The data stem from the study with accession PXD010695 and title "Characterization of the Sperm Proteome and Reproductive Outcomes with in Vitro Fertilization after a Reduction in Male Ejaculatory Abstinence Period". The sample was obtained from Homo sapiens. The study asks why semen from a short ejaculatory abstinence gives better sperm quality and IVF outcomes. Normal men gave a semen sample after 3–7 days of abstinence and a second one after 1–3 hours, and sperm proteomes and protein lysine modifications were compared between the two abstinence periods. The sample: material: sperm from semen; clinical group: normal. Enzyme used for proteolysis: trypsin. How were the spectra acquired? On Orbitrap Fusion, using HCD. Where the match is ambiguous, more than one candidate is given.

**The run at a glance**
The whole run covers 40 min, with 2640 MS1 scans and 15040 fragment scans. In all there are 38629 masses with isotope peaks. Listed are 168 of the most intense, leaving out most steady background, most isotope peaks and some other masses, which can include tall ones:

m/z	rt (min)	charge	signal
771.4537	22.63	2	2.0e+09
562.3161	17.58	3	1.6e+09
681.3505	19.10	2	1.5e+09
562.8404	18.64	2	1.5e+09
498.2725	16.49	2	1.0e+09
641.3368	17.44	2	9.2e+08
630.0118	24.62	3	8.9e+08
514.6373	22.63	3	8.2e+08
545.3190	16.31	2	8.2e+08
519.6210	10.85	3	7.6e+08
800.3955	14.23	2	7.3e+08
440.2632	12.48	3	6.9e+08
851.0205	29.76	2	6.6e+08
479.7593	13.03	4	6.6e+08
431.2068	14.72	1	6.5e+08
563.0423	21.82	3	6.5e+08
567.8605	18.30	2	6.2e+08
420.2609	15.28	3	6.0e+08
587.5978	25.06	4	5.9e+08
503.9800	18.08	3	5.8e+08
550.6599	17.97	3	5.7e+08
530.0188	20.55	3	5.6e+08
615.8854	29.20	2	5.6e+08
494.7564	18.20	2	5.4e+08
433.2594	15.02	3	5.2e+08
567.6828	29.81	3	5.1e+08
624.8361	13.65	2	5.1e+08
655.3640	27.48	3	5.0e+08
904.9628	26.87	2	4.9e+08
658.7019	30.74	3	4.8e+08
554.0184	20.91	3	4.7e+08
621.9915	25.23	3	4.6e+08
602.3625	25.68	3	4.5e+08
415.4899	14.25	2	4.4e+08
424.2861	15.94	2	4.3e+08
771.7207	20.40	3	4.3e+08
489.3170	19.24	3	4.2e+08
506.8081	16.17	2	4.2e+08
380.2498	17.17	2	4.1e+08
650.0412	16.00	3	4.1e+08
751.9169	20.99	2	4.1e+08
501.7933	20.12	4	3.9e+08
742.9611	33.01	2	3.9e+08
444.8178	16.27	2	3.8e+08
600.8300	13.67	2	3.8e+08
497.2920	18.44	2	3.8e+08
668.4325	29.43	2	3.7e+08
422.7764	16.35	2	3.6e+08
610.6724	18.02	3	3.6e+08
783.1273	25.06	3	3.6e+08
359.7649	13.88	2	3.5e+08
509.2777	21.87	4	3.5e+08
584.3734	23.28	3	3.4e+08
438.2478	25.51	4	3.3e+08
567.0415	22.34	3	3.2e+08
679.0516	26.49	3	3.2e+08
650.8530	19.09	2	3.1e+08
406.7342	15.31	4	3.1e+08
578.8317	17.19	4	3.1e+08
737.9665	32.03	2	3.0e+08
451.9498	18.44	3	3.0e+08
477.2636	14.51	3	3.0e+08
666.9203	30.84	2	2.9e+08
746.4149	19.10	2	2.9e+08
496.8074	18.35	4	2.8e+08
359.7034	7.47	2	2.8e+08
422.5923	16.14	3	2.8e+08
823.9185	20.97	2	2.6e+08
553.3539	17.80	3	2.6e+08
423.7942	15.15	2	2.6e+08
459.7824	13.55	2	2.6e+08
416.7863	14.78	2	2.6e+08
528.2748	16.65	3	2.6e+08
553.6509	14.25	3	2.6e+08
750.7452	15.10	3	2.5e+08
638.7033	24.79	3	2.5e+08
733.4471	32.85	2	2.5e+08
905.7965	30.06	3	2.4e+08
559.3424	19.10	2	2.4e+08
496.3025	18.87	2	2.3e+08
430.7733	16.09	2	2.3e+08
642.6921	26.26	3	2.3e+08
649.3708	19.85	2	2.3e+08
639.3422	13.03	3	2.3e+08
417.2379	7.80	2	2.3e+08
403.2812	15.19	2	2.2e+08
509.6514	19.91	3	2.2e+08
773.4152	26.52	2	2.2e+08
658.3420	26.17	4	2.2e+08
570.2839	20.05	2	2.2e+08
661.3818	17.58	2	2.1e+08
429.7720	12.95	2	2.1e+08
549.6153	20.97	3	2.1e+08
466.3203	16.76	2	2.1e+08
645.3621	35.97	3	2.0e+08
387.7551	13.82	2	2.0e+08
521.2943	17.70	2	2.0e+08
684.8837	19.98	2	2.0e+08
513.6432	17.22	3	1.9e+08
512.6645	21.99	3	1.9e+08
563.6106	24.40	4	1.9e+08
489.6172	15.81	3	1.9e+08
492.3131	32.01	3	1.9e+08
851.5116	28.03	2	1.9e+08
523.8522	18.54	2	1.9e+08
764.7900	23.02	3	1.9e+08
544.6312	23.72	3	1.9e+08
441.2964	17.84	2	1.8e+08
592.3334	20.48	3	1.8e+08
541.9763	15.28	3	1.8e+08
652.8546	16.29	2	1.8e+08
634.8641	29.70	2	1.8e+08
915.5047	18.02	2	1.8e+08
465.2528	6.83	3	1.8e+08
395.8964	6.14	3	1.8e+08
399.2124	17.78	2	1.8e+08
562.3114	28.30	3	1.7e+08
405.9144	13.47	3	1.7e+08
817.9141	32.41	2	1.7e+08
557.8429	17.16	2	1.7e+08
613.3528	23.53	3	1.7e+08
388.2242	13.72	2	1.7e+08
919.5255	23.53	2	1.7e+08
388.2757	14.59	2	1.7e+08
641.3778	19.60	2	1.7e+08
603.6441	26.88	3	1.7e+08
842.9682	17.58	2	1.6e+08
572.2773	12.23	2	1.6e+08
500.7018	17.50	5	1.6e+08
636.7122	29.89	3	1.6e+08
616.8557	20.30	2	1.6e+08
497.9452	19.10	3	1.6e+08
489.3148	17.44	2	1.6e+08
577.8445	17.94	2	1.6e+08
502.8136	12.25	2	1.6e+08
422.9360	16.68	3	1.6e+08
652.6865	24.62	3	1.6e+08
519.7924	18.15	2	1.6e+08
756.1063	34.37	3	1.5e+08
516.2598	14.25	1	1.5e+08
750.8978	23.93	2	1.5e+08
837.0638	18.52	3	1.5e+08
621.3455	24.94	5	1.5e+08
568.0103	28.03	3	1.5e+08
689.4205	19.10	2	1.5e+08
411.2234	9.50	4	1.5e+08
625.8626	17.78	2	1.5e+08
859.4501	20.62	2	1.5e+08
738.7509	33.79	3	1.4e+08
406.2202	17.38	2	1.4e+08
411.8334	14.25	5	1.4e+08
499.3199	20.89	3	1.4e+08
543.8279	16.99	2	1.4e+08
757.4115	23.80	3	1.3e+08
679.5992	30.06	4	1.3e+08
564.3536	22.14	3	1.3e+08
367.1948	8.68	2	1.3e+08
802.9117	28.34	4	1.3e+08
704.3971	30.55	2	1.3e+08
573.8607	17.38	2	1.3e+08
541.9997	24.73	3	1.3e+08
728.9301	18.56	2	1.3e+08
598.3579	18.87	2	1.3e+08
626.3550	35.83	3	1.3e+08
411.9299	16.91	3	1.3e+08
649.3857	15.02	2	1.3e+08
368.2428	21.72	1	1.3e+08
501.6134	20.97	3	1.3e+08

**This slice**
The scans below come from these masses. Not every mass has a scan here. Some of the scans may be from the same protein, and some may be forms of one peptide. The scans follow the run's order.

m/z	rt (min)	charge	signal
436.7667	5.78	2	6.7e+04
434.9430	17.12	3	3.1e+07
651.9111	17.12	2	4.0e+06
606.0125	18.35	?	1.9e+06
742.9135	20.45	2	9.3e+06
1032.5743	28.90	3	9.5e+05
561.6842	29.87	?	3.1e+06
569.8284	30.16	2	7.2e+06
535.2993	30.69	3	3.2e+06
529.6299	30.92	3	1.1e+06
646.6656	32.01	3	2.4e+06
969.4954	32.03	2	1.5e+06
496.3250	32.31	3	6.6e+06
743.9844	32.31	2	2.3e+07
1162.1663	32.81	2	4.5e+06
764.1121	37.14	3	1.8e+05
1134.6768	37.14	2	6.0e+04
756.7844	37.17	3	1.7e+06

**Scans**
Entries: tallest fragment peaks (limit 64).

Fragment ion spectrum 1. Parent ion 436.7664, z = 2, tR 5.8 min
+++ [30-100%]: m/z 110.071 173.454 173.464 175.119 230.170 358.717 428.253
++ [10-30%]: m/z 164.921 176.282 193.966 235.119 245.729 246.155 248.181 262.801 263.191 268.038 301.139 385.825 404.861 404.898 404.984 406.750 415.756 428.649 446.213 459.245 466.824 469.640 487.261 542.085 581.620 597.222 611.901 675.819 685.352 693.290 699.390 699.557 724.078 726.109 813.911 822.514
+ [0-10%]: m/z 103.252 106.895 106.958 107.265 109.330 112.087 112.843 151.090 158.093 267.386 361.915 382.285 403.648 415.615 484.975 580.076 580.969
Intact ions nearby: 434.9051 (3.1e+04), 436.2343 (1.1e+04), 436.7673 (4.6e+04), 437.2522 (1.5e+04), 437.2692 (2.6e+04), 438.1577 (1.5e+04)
Interpreted peaks: no ion series assigned
Rank 1: unknown

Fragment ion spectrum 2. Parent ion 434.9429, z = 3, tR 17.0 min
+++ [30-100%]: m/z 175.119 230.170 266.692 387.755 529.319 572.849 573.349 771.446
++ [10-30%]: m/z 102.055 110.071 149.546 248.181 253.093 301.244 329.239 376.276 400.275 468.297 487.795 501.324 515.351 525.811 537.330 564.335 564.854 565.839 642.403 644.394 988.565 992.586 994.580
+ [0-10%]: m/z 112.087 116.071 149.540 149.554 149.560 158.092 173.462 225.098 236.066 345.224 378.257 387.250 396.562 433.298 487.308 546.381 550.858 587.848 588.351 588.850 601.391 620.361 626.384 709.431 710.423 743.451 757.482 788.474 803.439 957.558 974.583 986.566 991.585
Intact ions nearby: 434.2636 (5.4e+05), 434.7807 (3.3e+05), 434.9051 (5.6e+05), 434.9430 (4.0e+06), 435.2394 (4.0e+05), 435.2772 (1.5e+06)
Interpreted peaks:
- 175.119: y(1) +R
- 266.692: y(2)++ +K[+229.1629]
- 387.755: y(4)++ +LE
- 974.583: y(6) +AE
- 487.795: y(6)++
- 329.239: b(1) +[+229.1629]-V
- 400.275: b(2) +A
- 529.319: b(3) +E
- 642.403: b(4) +L
- 771.446: b(5) +E
- 564.854: b(6)++ +K[+229.1629]
- 158.092: y(1)-NH3
- 515.351: y(2)-NH3
- 644.394: y(3)-NH3
- 757.482: y(4)-NH3
- 957.558: y(6)-NH3
- 301.244: a(1)
- 501.324: a(3)
- 743.451: a(5)
- 487.308: internal EK[+229.1629]
- 102.055: imm. E
- 112.087: imm. R-NH3
- 230.170: tag ion
Rank 1: [+229.1629]-VAELEK[+229.1629]R
Estimated probability: 99%

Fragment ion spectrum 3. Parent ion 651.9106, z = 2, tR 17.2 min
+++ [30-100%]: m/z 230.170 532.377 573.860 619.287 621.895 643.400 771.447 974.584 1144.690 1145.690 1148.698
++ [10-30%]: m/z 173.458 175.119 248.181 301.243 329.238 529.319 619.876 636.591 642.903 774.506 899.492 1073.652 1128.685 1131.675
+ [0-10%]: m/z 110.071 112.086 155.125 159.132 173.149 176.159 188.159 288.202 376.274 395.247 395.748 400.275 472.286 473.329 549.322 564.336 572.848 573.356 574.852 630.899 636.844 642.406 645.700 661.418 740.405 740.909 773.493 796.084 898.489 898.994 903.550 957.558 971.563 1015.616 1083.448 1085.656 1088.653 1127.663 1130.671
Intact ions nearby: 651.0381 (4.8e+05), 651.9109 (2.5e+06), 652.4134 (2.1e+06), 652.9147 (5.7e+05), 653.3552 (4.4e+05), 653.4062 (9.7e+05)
The same neutral mass as scan 2, in a different charge state and at about the same time. The peaks in common include scan 2's b(1), b(2), b(3), b(4), b(5), y(1) and y(6).
Interpreted peaks:
- 175.119: y(1) +R
- 532.377: y(2) +K[+229.1629]
- 661.418: y(3) +E
- 774.506: y(4) +L
- 903.550: y(5) +E
- 974.584: y(6) +A
- 329.238: b(1) +[+229.1629]-V
- 400.275: b(2) +A
- 529.319: b(3) +E
- 642.406: b(4) +L
- 771.447: b(5) +E
- 957.558: y(6)-NH3
- 301.243: a(1)
- 642.903: parent-H2O++
- 643.400: parent-NH3++
- 112.086: imm. R-NH3
- 230.170: tag ion
Rank 1: [+229.1629]-VAELEK[+229.1629]R
Estimated probability: 99%

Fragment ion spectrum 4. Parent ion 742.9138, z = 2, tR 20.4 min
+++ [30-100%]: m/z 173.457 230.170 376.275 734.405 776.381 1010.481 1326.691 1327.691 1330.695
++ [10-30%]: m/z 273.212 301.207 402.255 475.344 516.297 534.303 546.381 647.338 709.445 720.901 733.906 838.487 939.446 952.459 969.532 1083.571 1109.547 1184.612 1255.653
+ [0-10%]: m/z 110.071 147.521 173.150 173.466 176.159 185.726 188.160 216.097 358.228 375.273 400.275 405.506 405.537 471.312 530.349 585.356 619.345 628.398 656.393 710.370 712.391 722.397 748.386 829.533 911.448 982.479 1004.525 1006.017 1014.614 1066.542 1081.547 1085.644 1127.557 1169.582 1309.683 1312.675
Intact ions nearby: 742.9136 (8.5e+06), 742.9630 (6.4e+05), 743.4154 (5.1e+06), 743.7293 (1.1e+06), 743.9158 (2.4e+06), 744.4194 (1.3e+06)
Interpreted peaks:
- 376.275: y(1) +K[+229.1629]
- 475.344: y(2) +V
- 546.381: y(3) +A
- 709.445: y(4) +Y
- 838.487: y(5) +E
- 969.532: y(6) +M
- 1083.571: y(7) +N
- 1184.612: y(8) +T
- 301.207: b(1) +[+229.1629]-A
- 402.255: b(2) +T
- 516.297: b(3) +N
- 647.338: b(4) +M
- 776.381: b(5) +E
- 939.446: b(6) +Y
- 1010.481: b(7) +A
- 1109.547: b(8) +V
- 1066.542: y(7)-NH3
- 273.212: a(1)
- 619.345: a(4)
- 748.386: a(5)
- 911.448: a(6)
- 733.906: parent-H2O++
- 734.405: parent-NH3++
- 216.097: internal TN
- 230.170: tag ion
Rank 1: [+229.1629]-ATNMEYAVK[+229.1629]
Estimated probability: 99%

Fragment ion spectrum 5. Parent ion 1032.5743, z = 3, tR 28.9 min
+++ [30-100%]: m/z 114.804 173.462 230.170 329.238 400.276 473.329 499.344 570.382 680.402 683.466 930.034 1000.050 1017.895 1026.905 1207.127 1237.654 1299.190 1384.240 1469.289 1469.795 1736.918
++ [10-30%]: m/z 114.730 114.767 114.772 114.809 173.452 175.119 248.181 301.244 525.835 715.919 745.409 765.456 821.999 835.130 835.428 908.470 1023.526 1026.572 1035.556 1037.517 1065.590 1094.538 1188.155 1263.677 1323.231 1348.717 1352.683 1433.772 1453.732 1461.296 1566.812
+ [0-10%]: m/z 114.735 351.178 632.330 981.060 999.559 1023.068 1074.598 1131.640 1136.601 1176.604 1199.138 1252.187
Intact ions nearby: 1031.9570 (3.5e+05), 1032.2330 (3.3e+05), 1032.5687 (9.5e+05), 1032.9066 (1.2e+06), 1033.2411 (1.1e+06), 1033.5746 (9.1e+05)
Interpreted peaks:
- 175.119: y(1) +R
- 1035.556: y(9)
- 1136.601: y(10) +T
- 1237.654: y(11) +T
- 1352.683: y(12) +D
- 1453.732: y(13) +T
- 1566.812: y(14) +L
- 1736.918: y(16) +AV
- 1023.526: y(19)++ +PPD
- 1207.127: y(22)++ +PNR
- 1263.677: y(23)++ +I
- 1299.190: y(24)++ +A
- 1348.717: y(25)++ +V
- 1384.240: y(26)++ +A
- 329.238: b(1) +[+229.1629]-V
- 400.276: b(2) +A
- 499.344: b(3) +V
- 570.382: b(4) +A
- 683.466: b(5) +I
- 525.835: b(8)++ +PNR
- 680.402: b(11)++ +PPD
- 715.919: b(12)++ +A
- 765.456: b(13)++ +V
- 821.999: b(14)++ +L
- 930.034: b(16)++ +TD
- 1074.598: b(19)++ +TTS
- 1188.155: b(21)++ +LN
- 1252.187: b(22)++ +Q
- 1323.231: b(24)++ +AA
- 1461.296: b(26)++ +LY
- 1065.590: b(19)-H2O++
- 301.244: a(1)
- 1026.572: parent-H2O+++
- 1026.905: parent-NH3+++
- 230.170: tag ion
Rank 1: [+229.1629]-VAVAIPNRPPDAVLTDTTSLNQAALYR
Estimated probability: 99%

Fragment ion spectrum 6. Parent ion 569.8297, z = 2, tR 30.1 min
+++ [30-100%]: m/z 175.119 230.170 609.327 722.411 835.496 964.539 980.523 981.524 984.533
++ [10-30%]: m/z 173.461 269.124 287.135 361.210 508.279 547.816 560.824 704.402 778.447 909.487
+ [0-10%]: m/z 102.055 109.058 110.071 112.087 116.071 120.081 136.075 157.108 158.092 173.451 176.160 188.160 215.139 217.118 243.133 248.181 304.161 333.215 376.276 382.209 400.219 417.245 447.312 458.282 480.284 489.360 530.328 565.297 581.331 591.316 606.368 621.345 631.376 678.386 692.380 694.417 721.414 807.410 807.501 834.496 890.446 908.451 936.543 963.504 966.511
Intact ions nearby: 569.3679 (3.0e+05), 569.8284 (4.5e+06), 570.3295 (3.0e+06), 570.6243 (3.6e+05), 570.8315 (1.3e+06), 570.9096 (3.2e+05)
Interpreted peaks:
- 175.119: y(1) +R
- 304.161: y(2) +E
- 417.245: y(3) +L
- 530.328: y(4) +I
- 631.376: y(5) +T
- 778.447: y(6) +F
- 361.210: b(1) +[+229.1629]-M
- 508.279: b(2) +F
- 609.327: b(3) +T
- 722.411: b(4) +I
- 835.496: b(5) +L
- 964.539: b(6) +E
- 157.108: y(1)-H2O
- 158.092: y(1)-NH3
- 287.135: y(2)-NH3
- 400.219: y(3)-NH3
- 591.316: b(3)-H2O
- 704.402: b(4)-H2O
- 333.215: a(1)
- 480.284: a(2)
- 581.331: a(3)
- 694.417: a(4)
- 807.501: a(5)
- 936.543: a(6)
- 560.824: parent-H2O++
- 215.139: internal TI
- 243.133: internal LE
- 102.055: imm. E
- 112.087: imm. R-NH3
- 120.081: imm. F
- 230.170: tag ion
Rank 1: [+229.1629]-MFTILER
Estimated probability: 99%

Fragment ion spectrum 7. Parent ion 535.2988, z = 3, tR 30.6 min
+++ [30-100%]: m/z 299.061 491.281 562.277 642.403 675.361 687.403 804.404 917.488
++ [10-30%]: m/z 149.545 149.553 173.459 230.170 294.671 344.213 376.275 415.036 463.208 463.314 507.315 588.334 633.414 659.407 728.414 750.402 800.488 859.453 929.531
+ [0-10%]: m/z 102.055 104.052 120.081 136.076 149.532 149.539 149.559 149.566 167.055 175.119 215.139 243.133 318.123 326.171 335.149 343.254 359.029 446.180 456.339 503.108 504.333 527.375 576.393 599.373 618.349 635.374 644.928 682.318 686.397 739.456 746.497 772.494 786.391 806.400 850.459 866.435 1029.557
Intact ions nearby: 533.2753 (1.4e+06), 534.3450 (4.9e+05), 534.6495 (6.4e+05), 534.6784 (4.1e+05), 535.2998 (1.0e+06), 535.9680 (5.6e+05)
Interpreted peaks:
- 175.119: y(1) +R
- 335.149: y(2) +C[+57.0215]
- 463.208: y(3) +Q
- 562.277: y(4) +V
- 675.361: y(5) +I
- 804.404: y(6) +E
- 917.488: y(7) +I
- 344.213: b(1) +[+229.1629]-N
- 491.281: b(2) +F
- 588.334: b(3) +P
- 687.403: b(4) +V
- 800.488: b(5) +I
- 929.531: b(6) +E
- 318.123: y(2)-NH3
- 446.180: y(3)-NH3
- 786.391: y(6)-H2O
- 659.407: a(4)
- 772.494: a(5)
- 215.139: internal IE-CO
- 243.133: internal IE
- 102.055: imm. E
- 120.081: imm. F
- 230.170: tag ion
Rank 1: [+229.1629]-NFPVIEIVQC[+57.0215]R
Estimated probability: 99%

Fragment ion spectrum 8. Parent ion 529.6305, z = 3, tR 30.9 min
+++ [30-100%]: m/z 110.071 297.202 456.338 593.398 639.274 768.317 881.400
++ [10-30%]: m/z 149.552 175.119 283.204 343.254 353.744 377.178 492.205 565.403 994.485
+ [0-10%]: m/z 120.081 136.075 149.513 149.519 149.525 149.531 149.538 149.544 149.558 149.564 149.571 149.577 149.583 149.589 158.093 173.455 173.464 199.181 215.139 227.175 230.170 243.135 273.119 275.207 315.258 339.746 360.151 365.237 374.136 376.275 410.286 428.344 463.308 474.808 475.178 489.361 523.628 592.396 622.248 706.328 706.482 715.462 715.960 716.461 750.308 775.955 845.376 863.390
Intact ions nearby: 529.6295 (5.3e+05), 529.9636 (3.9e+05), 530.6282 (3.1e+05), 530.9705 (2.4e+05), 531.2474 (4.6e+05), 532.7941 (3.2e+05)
Interpreted peaks:
- 175.119: y(1) +R
- 377.178: y(3) +SD
- 492.205: y(4) +D
- 639.274: y(5) +F
- 768.317: y(6) +E
- 881.400: y(7) +L
- 994.485: y(8) +I
- 343.254: b(1) +[+229.1629]-L
- 456.338: b(2) +L
- 593.398: b(3) +H
- 297.202: b(3)++
- 706.482: b(4) +I
- 353.744: b(4)++
- 410.286: b(5)++ +L
- 474.808: b(6)++ +E
- 158.093: y(1)-NH3
- 273.119: y(2)-NH3
- 360.151: y(3)-NH3
- 475.178: y(4)-NH3
- 622.248: y(5)-NH3
- 750.308: y(6)-H2O
- 863.390: y(7)-H2O
- 315.258: a(1)
- 428.344: a(2)
- 565.403: a(3)
- 523.628: parent-H2O+++
- 199.181: internal IL-CO
- 215.139: internal LE-CO
- 227.175: internal IL
- 243.135: internal LE
- 110.071: imm. H
- 120.081: imm. F
- 230.170: tag ion
Rank 1: [+229.1629]-LLHILEFDSDR
Estimated probability: 99%

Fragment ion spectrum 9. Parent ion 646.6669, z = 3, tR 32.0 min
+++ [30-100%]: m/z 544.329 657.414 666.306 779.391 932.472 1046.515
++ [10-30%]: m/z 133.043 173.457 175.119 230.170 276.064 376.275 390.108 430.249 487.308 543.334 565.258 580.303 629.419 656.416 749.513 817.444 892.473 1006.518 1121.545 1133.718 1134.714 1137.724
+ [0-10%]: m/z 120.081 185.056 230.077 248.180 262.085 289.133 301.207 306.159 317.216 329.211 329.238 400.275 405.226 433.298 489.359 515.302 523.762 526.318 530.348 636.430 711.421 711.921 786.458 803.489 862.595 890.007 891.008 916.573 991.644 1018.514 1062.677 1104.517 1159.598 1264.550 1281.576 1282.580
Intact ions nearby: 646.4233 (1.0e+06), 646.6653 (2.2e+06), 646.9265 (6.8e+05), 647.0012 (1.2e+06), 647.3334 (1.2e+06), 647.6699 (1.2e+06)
Interpreted peaks:
- 175.119: y(1) +R
- 306.159: y(2) +M
- 405.226: y(3) +V
- 565.258: y(4) +C[+57.0215]
- 666.306: y(5) +T
- 779.391: y(6) +L
- 892.473: y(7) +L
- 1006.518: y(8) +N
- 1121.545: y(9) +D
- 1281.576: y(10) +C[+57.0215]
- 329.238: b(1) +[+229.1629]-V
- 400.275: b(2) +A
- 487.308: b(3) +S
- 544.329: b(4) +G
- 657.414: b(5) +I
- 817.444: b(6) +C[+57.0215]
- 932.472: b(7) +D
- 1046.515: b(8) +N
- 1159.598: b(9) +L
- 289.133: y(2)-NH3
- 1104.517: y(9)-NH3
- 1264.550: y(10)-NH3
- 526.318: b(4)-H2O
- 629.419: a(5)
- 1018.514: a(8)
- 230.077: internal DN
- 262.085: internal TC[+57.0215]
- 276.064: internal C[+57.0215]D
- 390.108: internal C[+57.0215]DN
- 133.043: imm. C(cam)
- 230.170: tag ion
- 1282.580: y(10) isotope
Rank 1: [+229.1629]-VASGIC[+57.0215]DNLLTC[+57.0215]VMR
Estimated probability: 99%

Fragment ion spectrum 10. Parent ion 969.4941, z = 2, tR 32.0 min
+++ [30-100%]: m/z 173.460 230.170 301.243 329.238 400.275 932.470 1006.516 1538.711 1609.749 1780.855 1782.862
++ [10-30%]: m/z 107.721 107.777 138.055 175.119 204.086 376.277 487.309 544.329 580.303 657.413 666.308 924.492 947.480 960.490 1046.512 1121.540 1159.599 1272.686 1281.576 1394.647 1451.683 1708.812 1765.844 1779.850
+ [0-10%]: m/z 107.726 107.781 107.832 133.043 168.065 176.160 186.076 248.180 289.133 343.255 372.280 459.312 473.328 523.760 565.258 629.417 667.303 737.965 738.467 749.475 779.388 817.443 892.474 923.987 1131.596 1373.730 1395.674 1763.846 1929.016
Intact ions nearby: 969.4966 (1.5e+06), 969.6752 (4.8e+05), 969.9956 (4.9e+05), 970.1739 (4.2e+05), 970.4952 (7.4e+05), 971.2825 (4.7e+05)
The same neutral mass as scan 9, at another charge and at about the same time. The peaks in common include scan 9's y(1), y(4), y(5), y(6), y(7), y(8), y(9) and y(10).
Interpreted peaks:
- 175.119: y(1) +R
- 565.258: y(4) +C[+57.0215]VM
- 666.308: y(5) +T
- 779.388: y(6) +L
- 892.474: y(7) +L
- 1006.516: y(8) +N
- 1121.540: y(9) +D
- 1281.576: y(10) +C[+57.0215]
- 1394.647: y(11) +I
- 1451.683: y(12) +G
- 1538.711: y(13) +S
- 1609.749: y(14) +A
- 329.238: b(1) +[+229.1629]-V
- 400.275: b(2) +A
- 487.309: b(3) +S
- 544.329: b(4) +G
- 657.413: b(5) +I
- 817.443: b(6) +C[+57.0215]
- 932.470: b(7) +D
- 1046.512: b(8) +N
- 1159.599: b(9) +L
- 1272.686: b(10) +L
- 1373.730: b(11) +T
- 289.133: y(2)-NH3
- 301.243: a(1)
- 372.280: a(2)
- 459.312: a(3)
- 629.417: a(5)
- 1131.596: a(9)
- 960.490: parent-H2O++
- 133.043: imm. C(cam)
- 230.170: tag ion
Rank 1: [+229.1629]-VASGIC[+57.0215]DNLLTC[+57.0215]VMR
Estimated probability: 99%

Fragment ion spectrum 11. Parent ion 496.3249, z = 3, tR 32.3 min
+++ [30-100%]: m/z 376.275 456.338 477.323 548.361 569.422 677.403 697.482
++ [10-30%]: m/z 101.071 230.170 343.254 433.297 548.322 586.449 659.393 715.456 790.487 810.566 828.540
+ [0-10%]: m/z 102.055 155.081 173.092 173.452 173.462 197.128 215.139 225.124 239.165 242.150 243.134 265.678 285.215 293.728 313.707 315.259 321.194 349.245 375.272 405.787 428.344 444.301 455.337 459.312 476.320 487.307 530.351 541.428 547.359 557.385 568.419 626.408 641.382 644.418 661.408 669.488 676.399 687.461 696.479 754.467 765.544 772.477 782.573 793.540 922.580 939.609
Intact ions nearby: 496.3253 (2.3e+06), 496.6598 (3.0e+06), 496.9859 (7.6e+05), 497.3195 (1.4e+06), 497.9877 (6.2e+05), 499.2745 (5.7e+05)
Interpreted peaks:
- 376.275: y(1) +K[+229.1629]
- 477.323: y(2) +T
- 239.165: y(2)++
- 548.361: y(3) +A
- 677.403: y(4) +E
- 790.487: y(5) +L
- 343.254: b(1) +[+229.1629]-L
- 456.338: b(2) +L
- 569.422: b(3) +L
- 697.482: b(4) +Q
- 810.566: b(5) +L
- 939.609: b(6) +E
- 459.312: y(2)-H2O
- 530.351: y(3)-H2O
- 265.678: y(3)-H2O++
- 659.393: y(4)-H2O
- 772.477: y(5)-H2O
- 793.540: b(5)-NH3
- 922.580: b(6)-NH3
- 315.259: a(1)
- 428.344: a(2)
- 541.428: a(3)
- 669.488: a(4)
- 782.573: a(5)
- 155.081: internal AT-H2O
- 173.092: internal AT
- 215.139: internal LE-CO
- 225.124: internal LE-H2O
- 242.150: internal LQ
- 243.134: internal LE
- 101.071: imm. Q
- 102.055: imm. E
- 230.170: tag ion
Rank 1: [+229.1629]-LLLQLEATK[+229.1629]
Estimated probability: 99%

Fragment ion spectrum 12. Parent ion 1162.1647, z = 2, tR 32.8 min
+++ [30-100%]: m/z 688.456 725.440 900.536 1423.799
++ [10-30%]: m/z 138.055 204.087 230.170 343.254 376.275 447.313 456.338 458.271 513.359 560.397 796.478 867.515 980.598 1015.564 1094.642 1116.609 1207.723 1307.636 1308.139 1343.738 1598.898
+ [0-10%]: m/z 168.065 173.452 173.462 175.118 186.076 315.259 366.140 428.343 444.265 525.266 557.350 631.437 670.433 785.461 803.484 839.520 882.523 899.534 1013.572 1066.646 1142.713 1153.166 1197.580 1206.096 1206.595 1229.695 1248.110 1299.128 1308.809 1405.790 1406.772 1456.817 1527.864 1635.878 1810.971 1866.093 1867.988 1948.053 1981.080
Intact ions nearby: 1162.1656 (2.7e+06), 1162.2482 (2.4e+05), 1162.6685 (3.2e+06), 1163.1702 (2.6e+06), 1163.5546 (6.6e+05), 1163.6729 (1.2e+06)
Interpreted peaks:
- 376.275: y(1) +K[+229.1629]
- 447.313: y(2) +A
- 560.397: y(3) +L
- 631.437: y(4) +A
- 688.456: y(5) +G
- 803.484: y(6) +D
- 900.536: y(7) +P
- 1015.564: y(8) +D
- 1116.609: y(9) +T
- 1229.695: y(10) +L
- 1343.738: y(11) +N
- 1456.817: y(12) +I
- 1527.864: y(13) +A
- 1598.898: y(14) +A
- 1810.971: y(16) +PD
- 1867.988: y(17) +G
- 1981.080: y(18) +L
- 343.254: b(1) +[+229.1629]-L
- 456.338: b(2) +L
- 513.359: b(3) +G
- 725.440: b(5) +PD
- 796.478: b(6) +A
- 867.515: b(7) +A
- 980.598: b(8) +I
- 1094.642: b(9) +N
- 1207.723: b(10) +L
- 1423.799: b(12) +TD
- 1635.878: b(14) +PD
- 1948.053: b(18)
- 882.523: y(7)-H2O
- 1405.790: b(12)-H2O
- 1406.772: b(12)-NH3
- 315.259: a(1)
- 428.343: a(2)
- 839.520: a(7)
- 1066.646: a(9)
- 1153.166: parent-H2O++
- 525.266: internal PDGALA
- 230.170: tag ion
Rank 1: [+229.1629]-LLGPDAAINLTDPDGALAK[+229.1629]
Estimated probability: 99%

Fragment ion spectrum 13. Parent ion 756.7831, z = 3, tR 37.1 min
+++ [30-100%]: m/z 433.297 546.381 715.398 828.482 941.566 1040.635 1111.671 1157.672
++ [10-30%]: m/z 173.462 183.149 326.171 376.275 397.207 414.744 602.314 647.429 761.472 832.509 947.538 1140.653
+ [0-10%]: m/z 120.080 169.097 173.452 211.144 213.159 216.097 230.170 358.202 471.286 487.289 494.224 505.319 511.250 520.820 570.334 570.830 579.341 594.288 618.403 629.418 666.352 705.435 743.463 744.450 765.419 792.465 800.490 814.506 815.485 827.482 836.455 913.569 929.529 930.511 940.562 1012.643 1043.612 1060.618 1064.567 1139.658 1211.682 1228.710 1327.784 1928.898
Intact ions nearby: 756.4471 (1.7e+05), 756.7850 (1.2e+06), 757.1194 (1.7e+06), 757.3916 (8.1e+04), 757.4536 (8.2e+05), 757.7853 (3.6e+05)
Interpreted peaks:
- 376.275: y(1) +K[+229.1629]
- 433.297: y(2) +G
- 546.381: y(3) +L
- 647.429: y(4) +T
- 761.472: y(5) +N
- 832.509: y(6) +A
- 947.538: y(7) +D
- 1060.618: y(8) +L
- 1157.672: y(9) +P
- 579.341: y(9)++
- 1228.710: y(10) +A
- 1327.784: y(11) +V
- 487.289: b(2) +[+229.1629]-WA
- 602.314: b(3) +D
- 715.398: b(4) +L
- 828.482: b(5) +L
- 941.566: b(6) +L
- 1040.635: b(7) +V
- 1111.671: b(8) +A
- 629.418: y(4)-H2O
- 743.463: y(5)-H2O
- 744.450: y(5)-NH3
- 814.506: y(6)-H2O
- 815.485: y(6)-NH3
- 929.529: y(7)-H2O
- 930.511: y(7)-NH3
- 1139.658: y(9)-H2O
- 1140.653: y(9)-NH3
- 570.334: y(9)-H2O++
- 570.830: y(9)-NH3++
- 1211.682: y(10)-NH3
- 800.490: a(5)
- 913.569: a(6)
- 1012.643: a(7)
- 169.097: internal AP
- 183.149: internal PL-CO
- 211.144: internal PL
- 213.159: internal LV
- 216.097: internal NT
- 326.171: internal PLD
- 397.207: internal APLD
- 511.250: internal PLDAN
- 230.170: tag ion
Rank 1: [+229.1629]-WADLLLVAPLDANTLGK[+229.1629]
Estimated probability: 99%

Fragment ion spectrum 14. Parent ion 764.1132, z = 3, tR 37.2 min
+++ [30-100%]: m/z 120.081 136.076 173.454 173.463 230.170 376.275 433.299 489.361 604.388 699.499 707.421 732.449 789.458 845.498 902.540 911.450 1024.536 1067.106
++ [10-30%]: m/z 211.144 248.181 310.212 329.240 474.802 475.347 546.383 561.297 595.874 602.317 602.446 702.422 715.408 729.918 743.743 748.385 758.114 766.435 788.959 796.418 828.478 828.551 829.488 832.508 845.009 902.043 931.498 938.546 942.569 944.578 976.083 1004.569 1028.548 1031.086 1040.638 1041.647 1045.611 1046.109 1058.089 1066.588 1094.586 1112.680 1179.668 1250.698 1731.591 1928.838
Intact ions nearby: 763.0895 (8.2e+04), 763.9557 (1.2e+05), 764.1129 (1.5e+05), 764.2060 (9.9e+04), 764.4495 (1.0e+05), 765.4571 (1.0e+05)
Compared with scan 13, this peptide measures about 21.99 Da heavier. Shared peaks include that scan's b(3), b(4), b(5), b(7), y(1), y(2), y(3) and y(6). Shifted by that mass: scan 13's y(9) to 1179.668, y(10) to 1250.698.
Interpreted peaks:
- 376.275: y(1) +K[+229.1629]
- 433.299: y(2) +G
- 546.383: y(3) +L
- 832.508: y(6) +ANT
- 1179.668: y(9) +PLD[+21.9819]
- 1250.698: y(10) +A
- 845.009: y(14)++
- 902.540: y(15)++ +D
- 602.317: b(3) +[+229.1629]-WAD
- 715.408: b(4) +L
- 828.478: b(5) +L
- 1040.638: b(7) +LV
- 758.114: parent-H2O+++
- 230.170: tag ion
- 829.488: b(5) isotope
- 1041.647: b(7) isotope
Rank 1: [+229.1629]-WADLLLVAPLDANTLGK[+229.1629] plus a sodium ion in place of a proton (+21.982 Da), site not determined
Estimated probability: 90%

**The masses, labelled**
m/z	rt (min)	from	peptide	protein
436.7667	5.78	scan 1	not assigned	-
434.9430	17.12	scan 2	[+229.1629]-VAELEK[+229.1629]R	DCTN2
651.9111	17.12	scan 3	[+229.1629]-VAELEK[+229.1629]R	DCTN2
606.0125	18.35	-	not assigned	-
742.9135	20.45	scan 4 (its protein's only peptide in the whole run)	[+229.1629]-ATNMEYAVK[+229.1629]	RPS6KA1 (rests on one peptide)
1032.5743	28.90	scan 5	[+229.1629]-VAVAIPNRPPDAVLTDTTSLNQAALYR	HSD17B4
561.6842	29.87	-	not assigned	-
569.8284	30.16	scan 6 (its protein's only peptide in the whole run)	[+229.1629]-MFTILER	EXOC3 (rests on one peptide)
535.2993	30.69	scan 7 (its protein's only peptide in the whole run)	[+229.1629]-NFPVIEIVQC[+57.0215]R	PATE1 (rests on one peptide)
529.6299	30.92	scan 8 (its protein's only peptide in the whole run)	[+229.1629]-LLHILEFDSDR	ATP11B (rests on one peptide)
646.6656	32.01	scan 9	[+229.1629]-VASGIC[+57.0215]DNLLTC[+57.0215]VMR	PPCDC
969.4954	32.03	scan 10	[+229.1629]-VASGIC[+57.0215]DNLLTC[+57.0215]VMR	PPCDC
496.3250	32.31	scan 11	[+229.1629]-LLLQLEATK[+229.1629]	DCTN2
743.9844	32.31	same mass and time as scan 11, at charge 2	[+229.1629]-LLLQLEATK[+229.1629]	DCTN2
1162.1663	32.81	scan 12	[+229.1629]-LLGPDAAINLTDPDGALAK[+229.1629]	DCTN2
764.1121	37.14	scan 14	[+229.1629]-WADLLLVAPLDANTLGK[+229.1629] with a sodium ion in place of a proton (+21.982 Da) (unlocalised)	PPCDC
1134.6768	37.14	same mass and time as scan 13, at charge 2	[+229.1629]-WADLLLVAPLDANTLGK[+229.1629]	PPCDC
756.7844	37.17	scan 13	[+229.1629]-WADLLLVAPLDANTLGK[+229.1629]	PPCDC

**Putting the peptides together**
- Scans 2, 3, 11 and 12: 3 peptides of Dynactin subunit 2 (DCTN2, Q13561). These scans cover residues 157-175, 177-185 and 224-230 of its 401 residues.
- Scans 9, 10, 13 and 14: 2 peptides of Phosphopantothenoylcysteine decarboxylase (PPCDC, Q96CD2). These scans cover residues 94-125 of its 204 residues.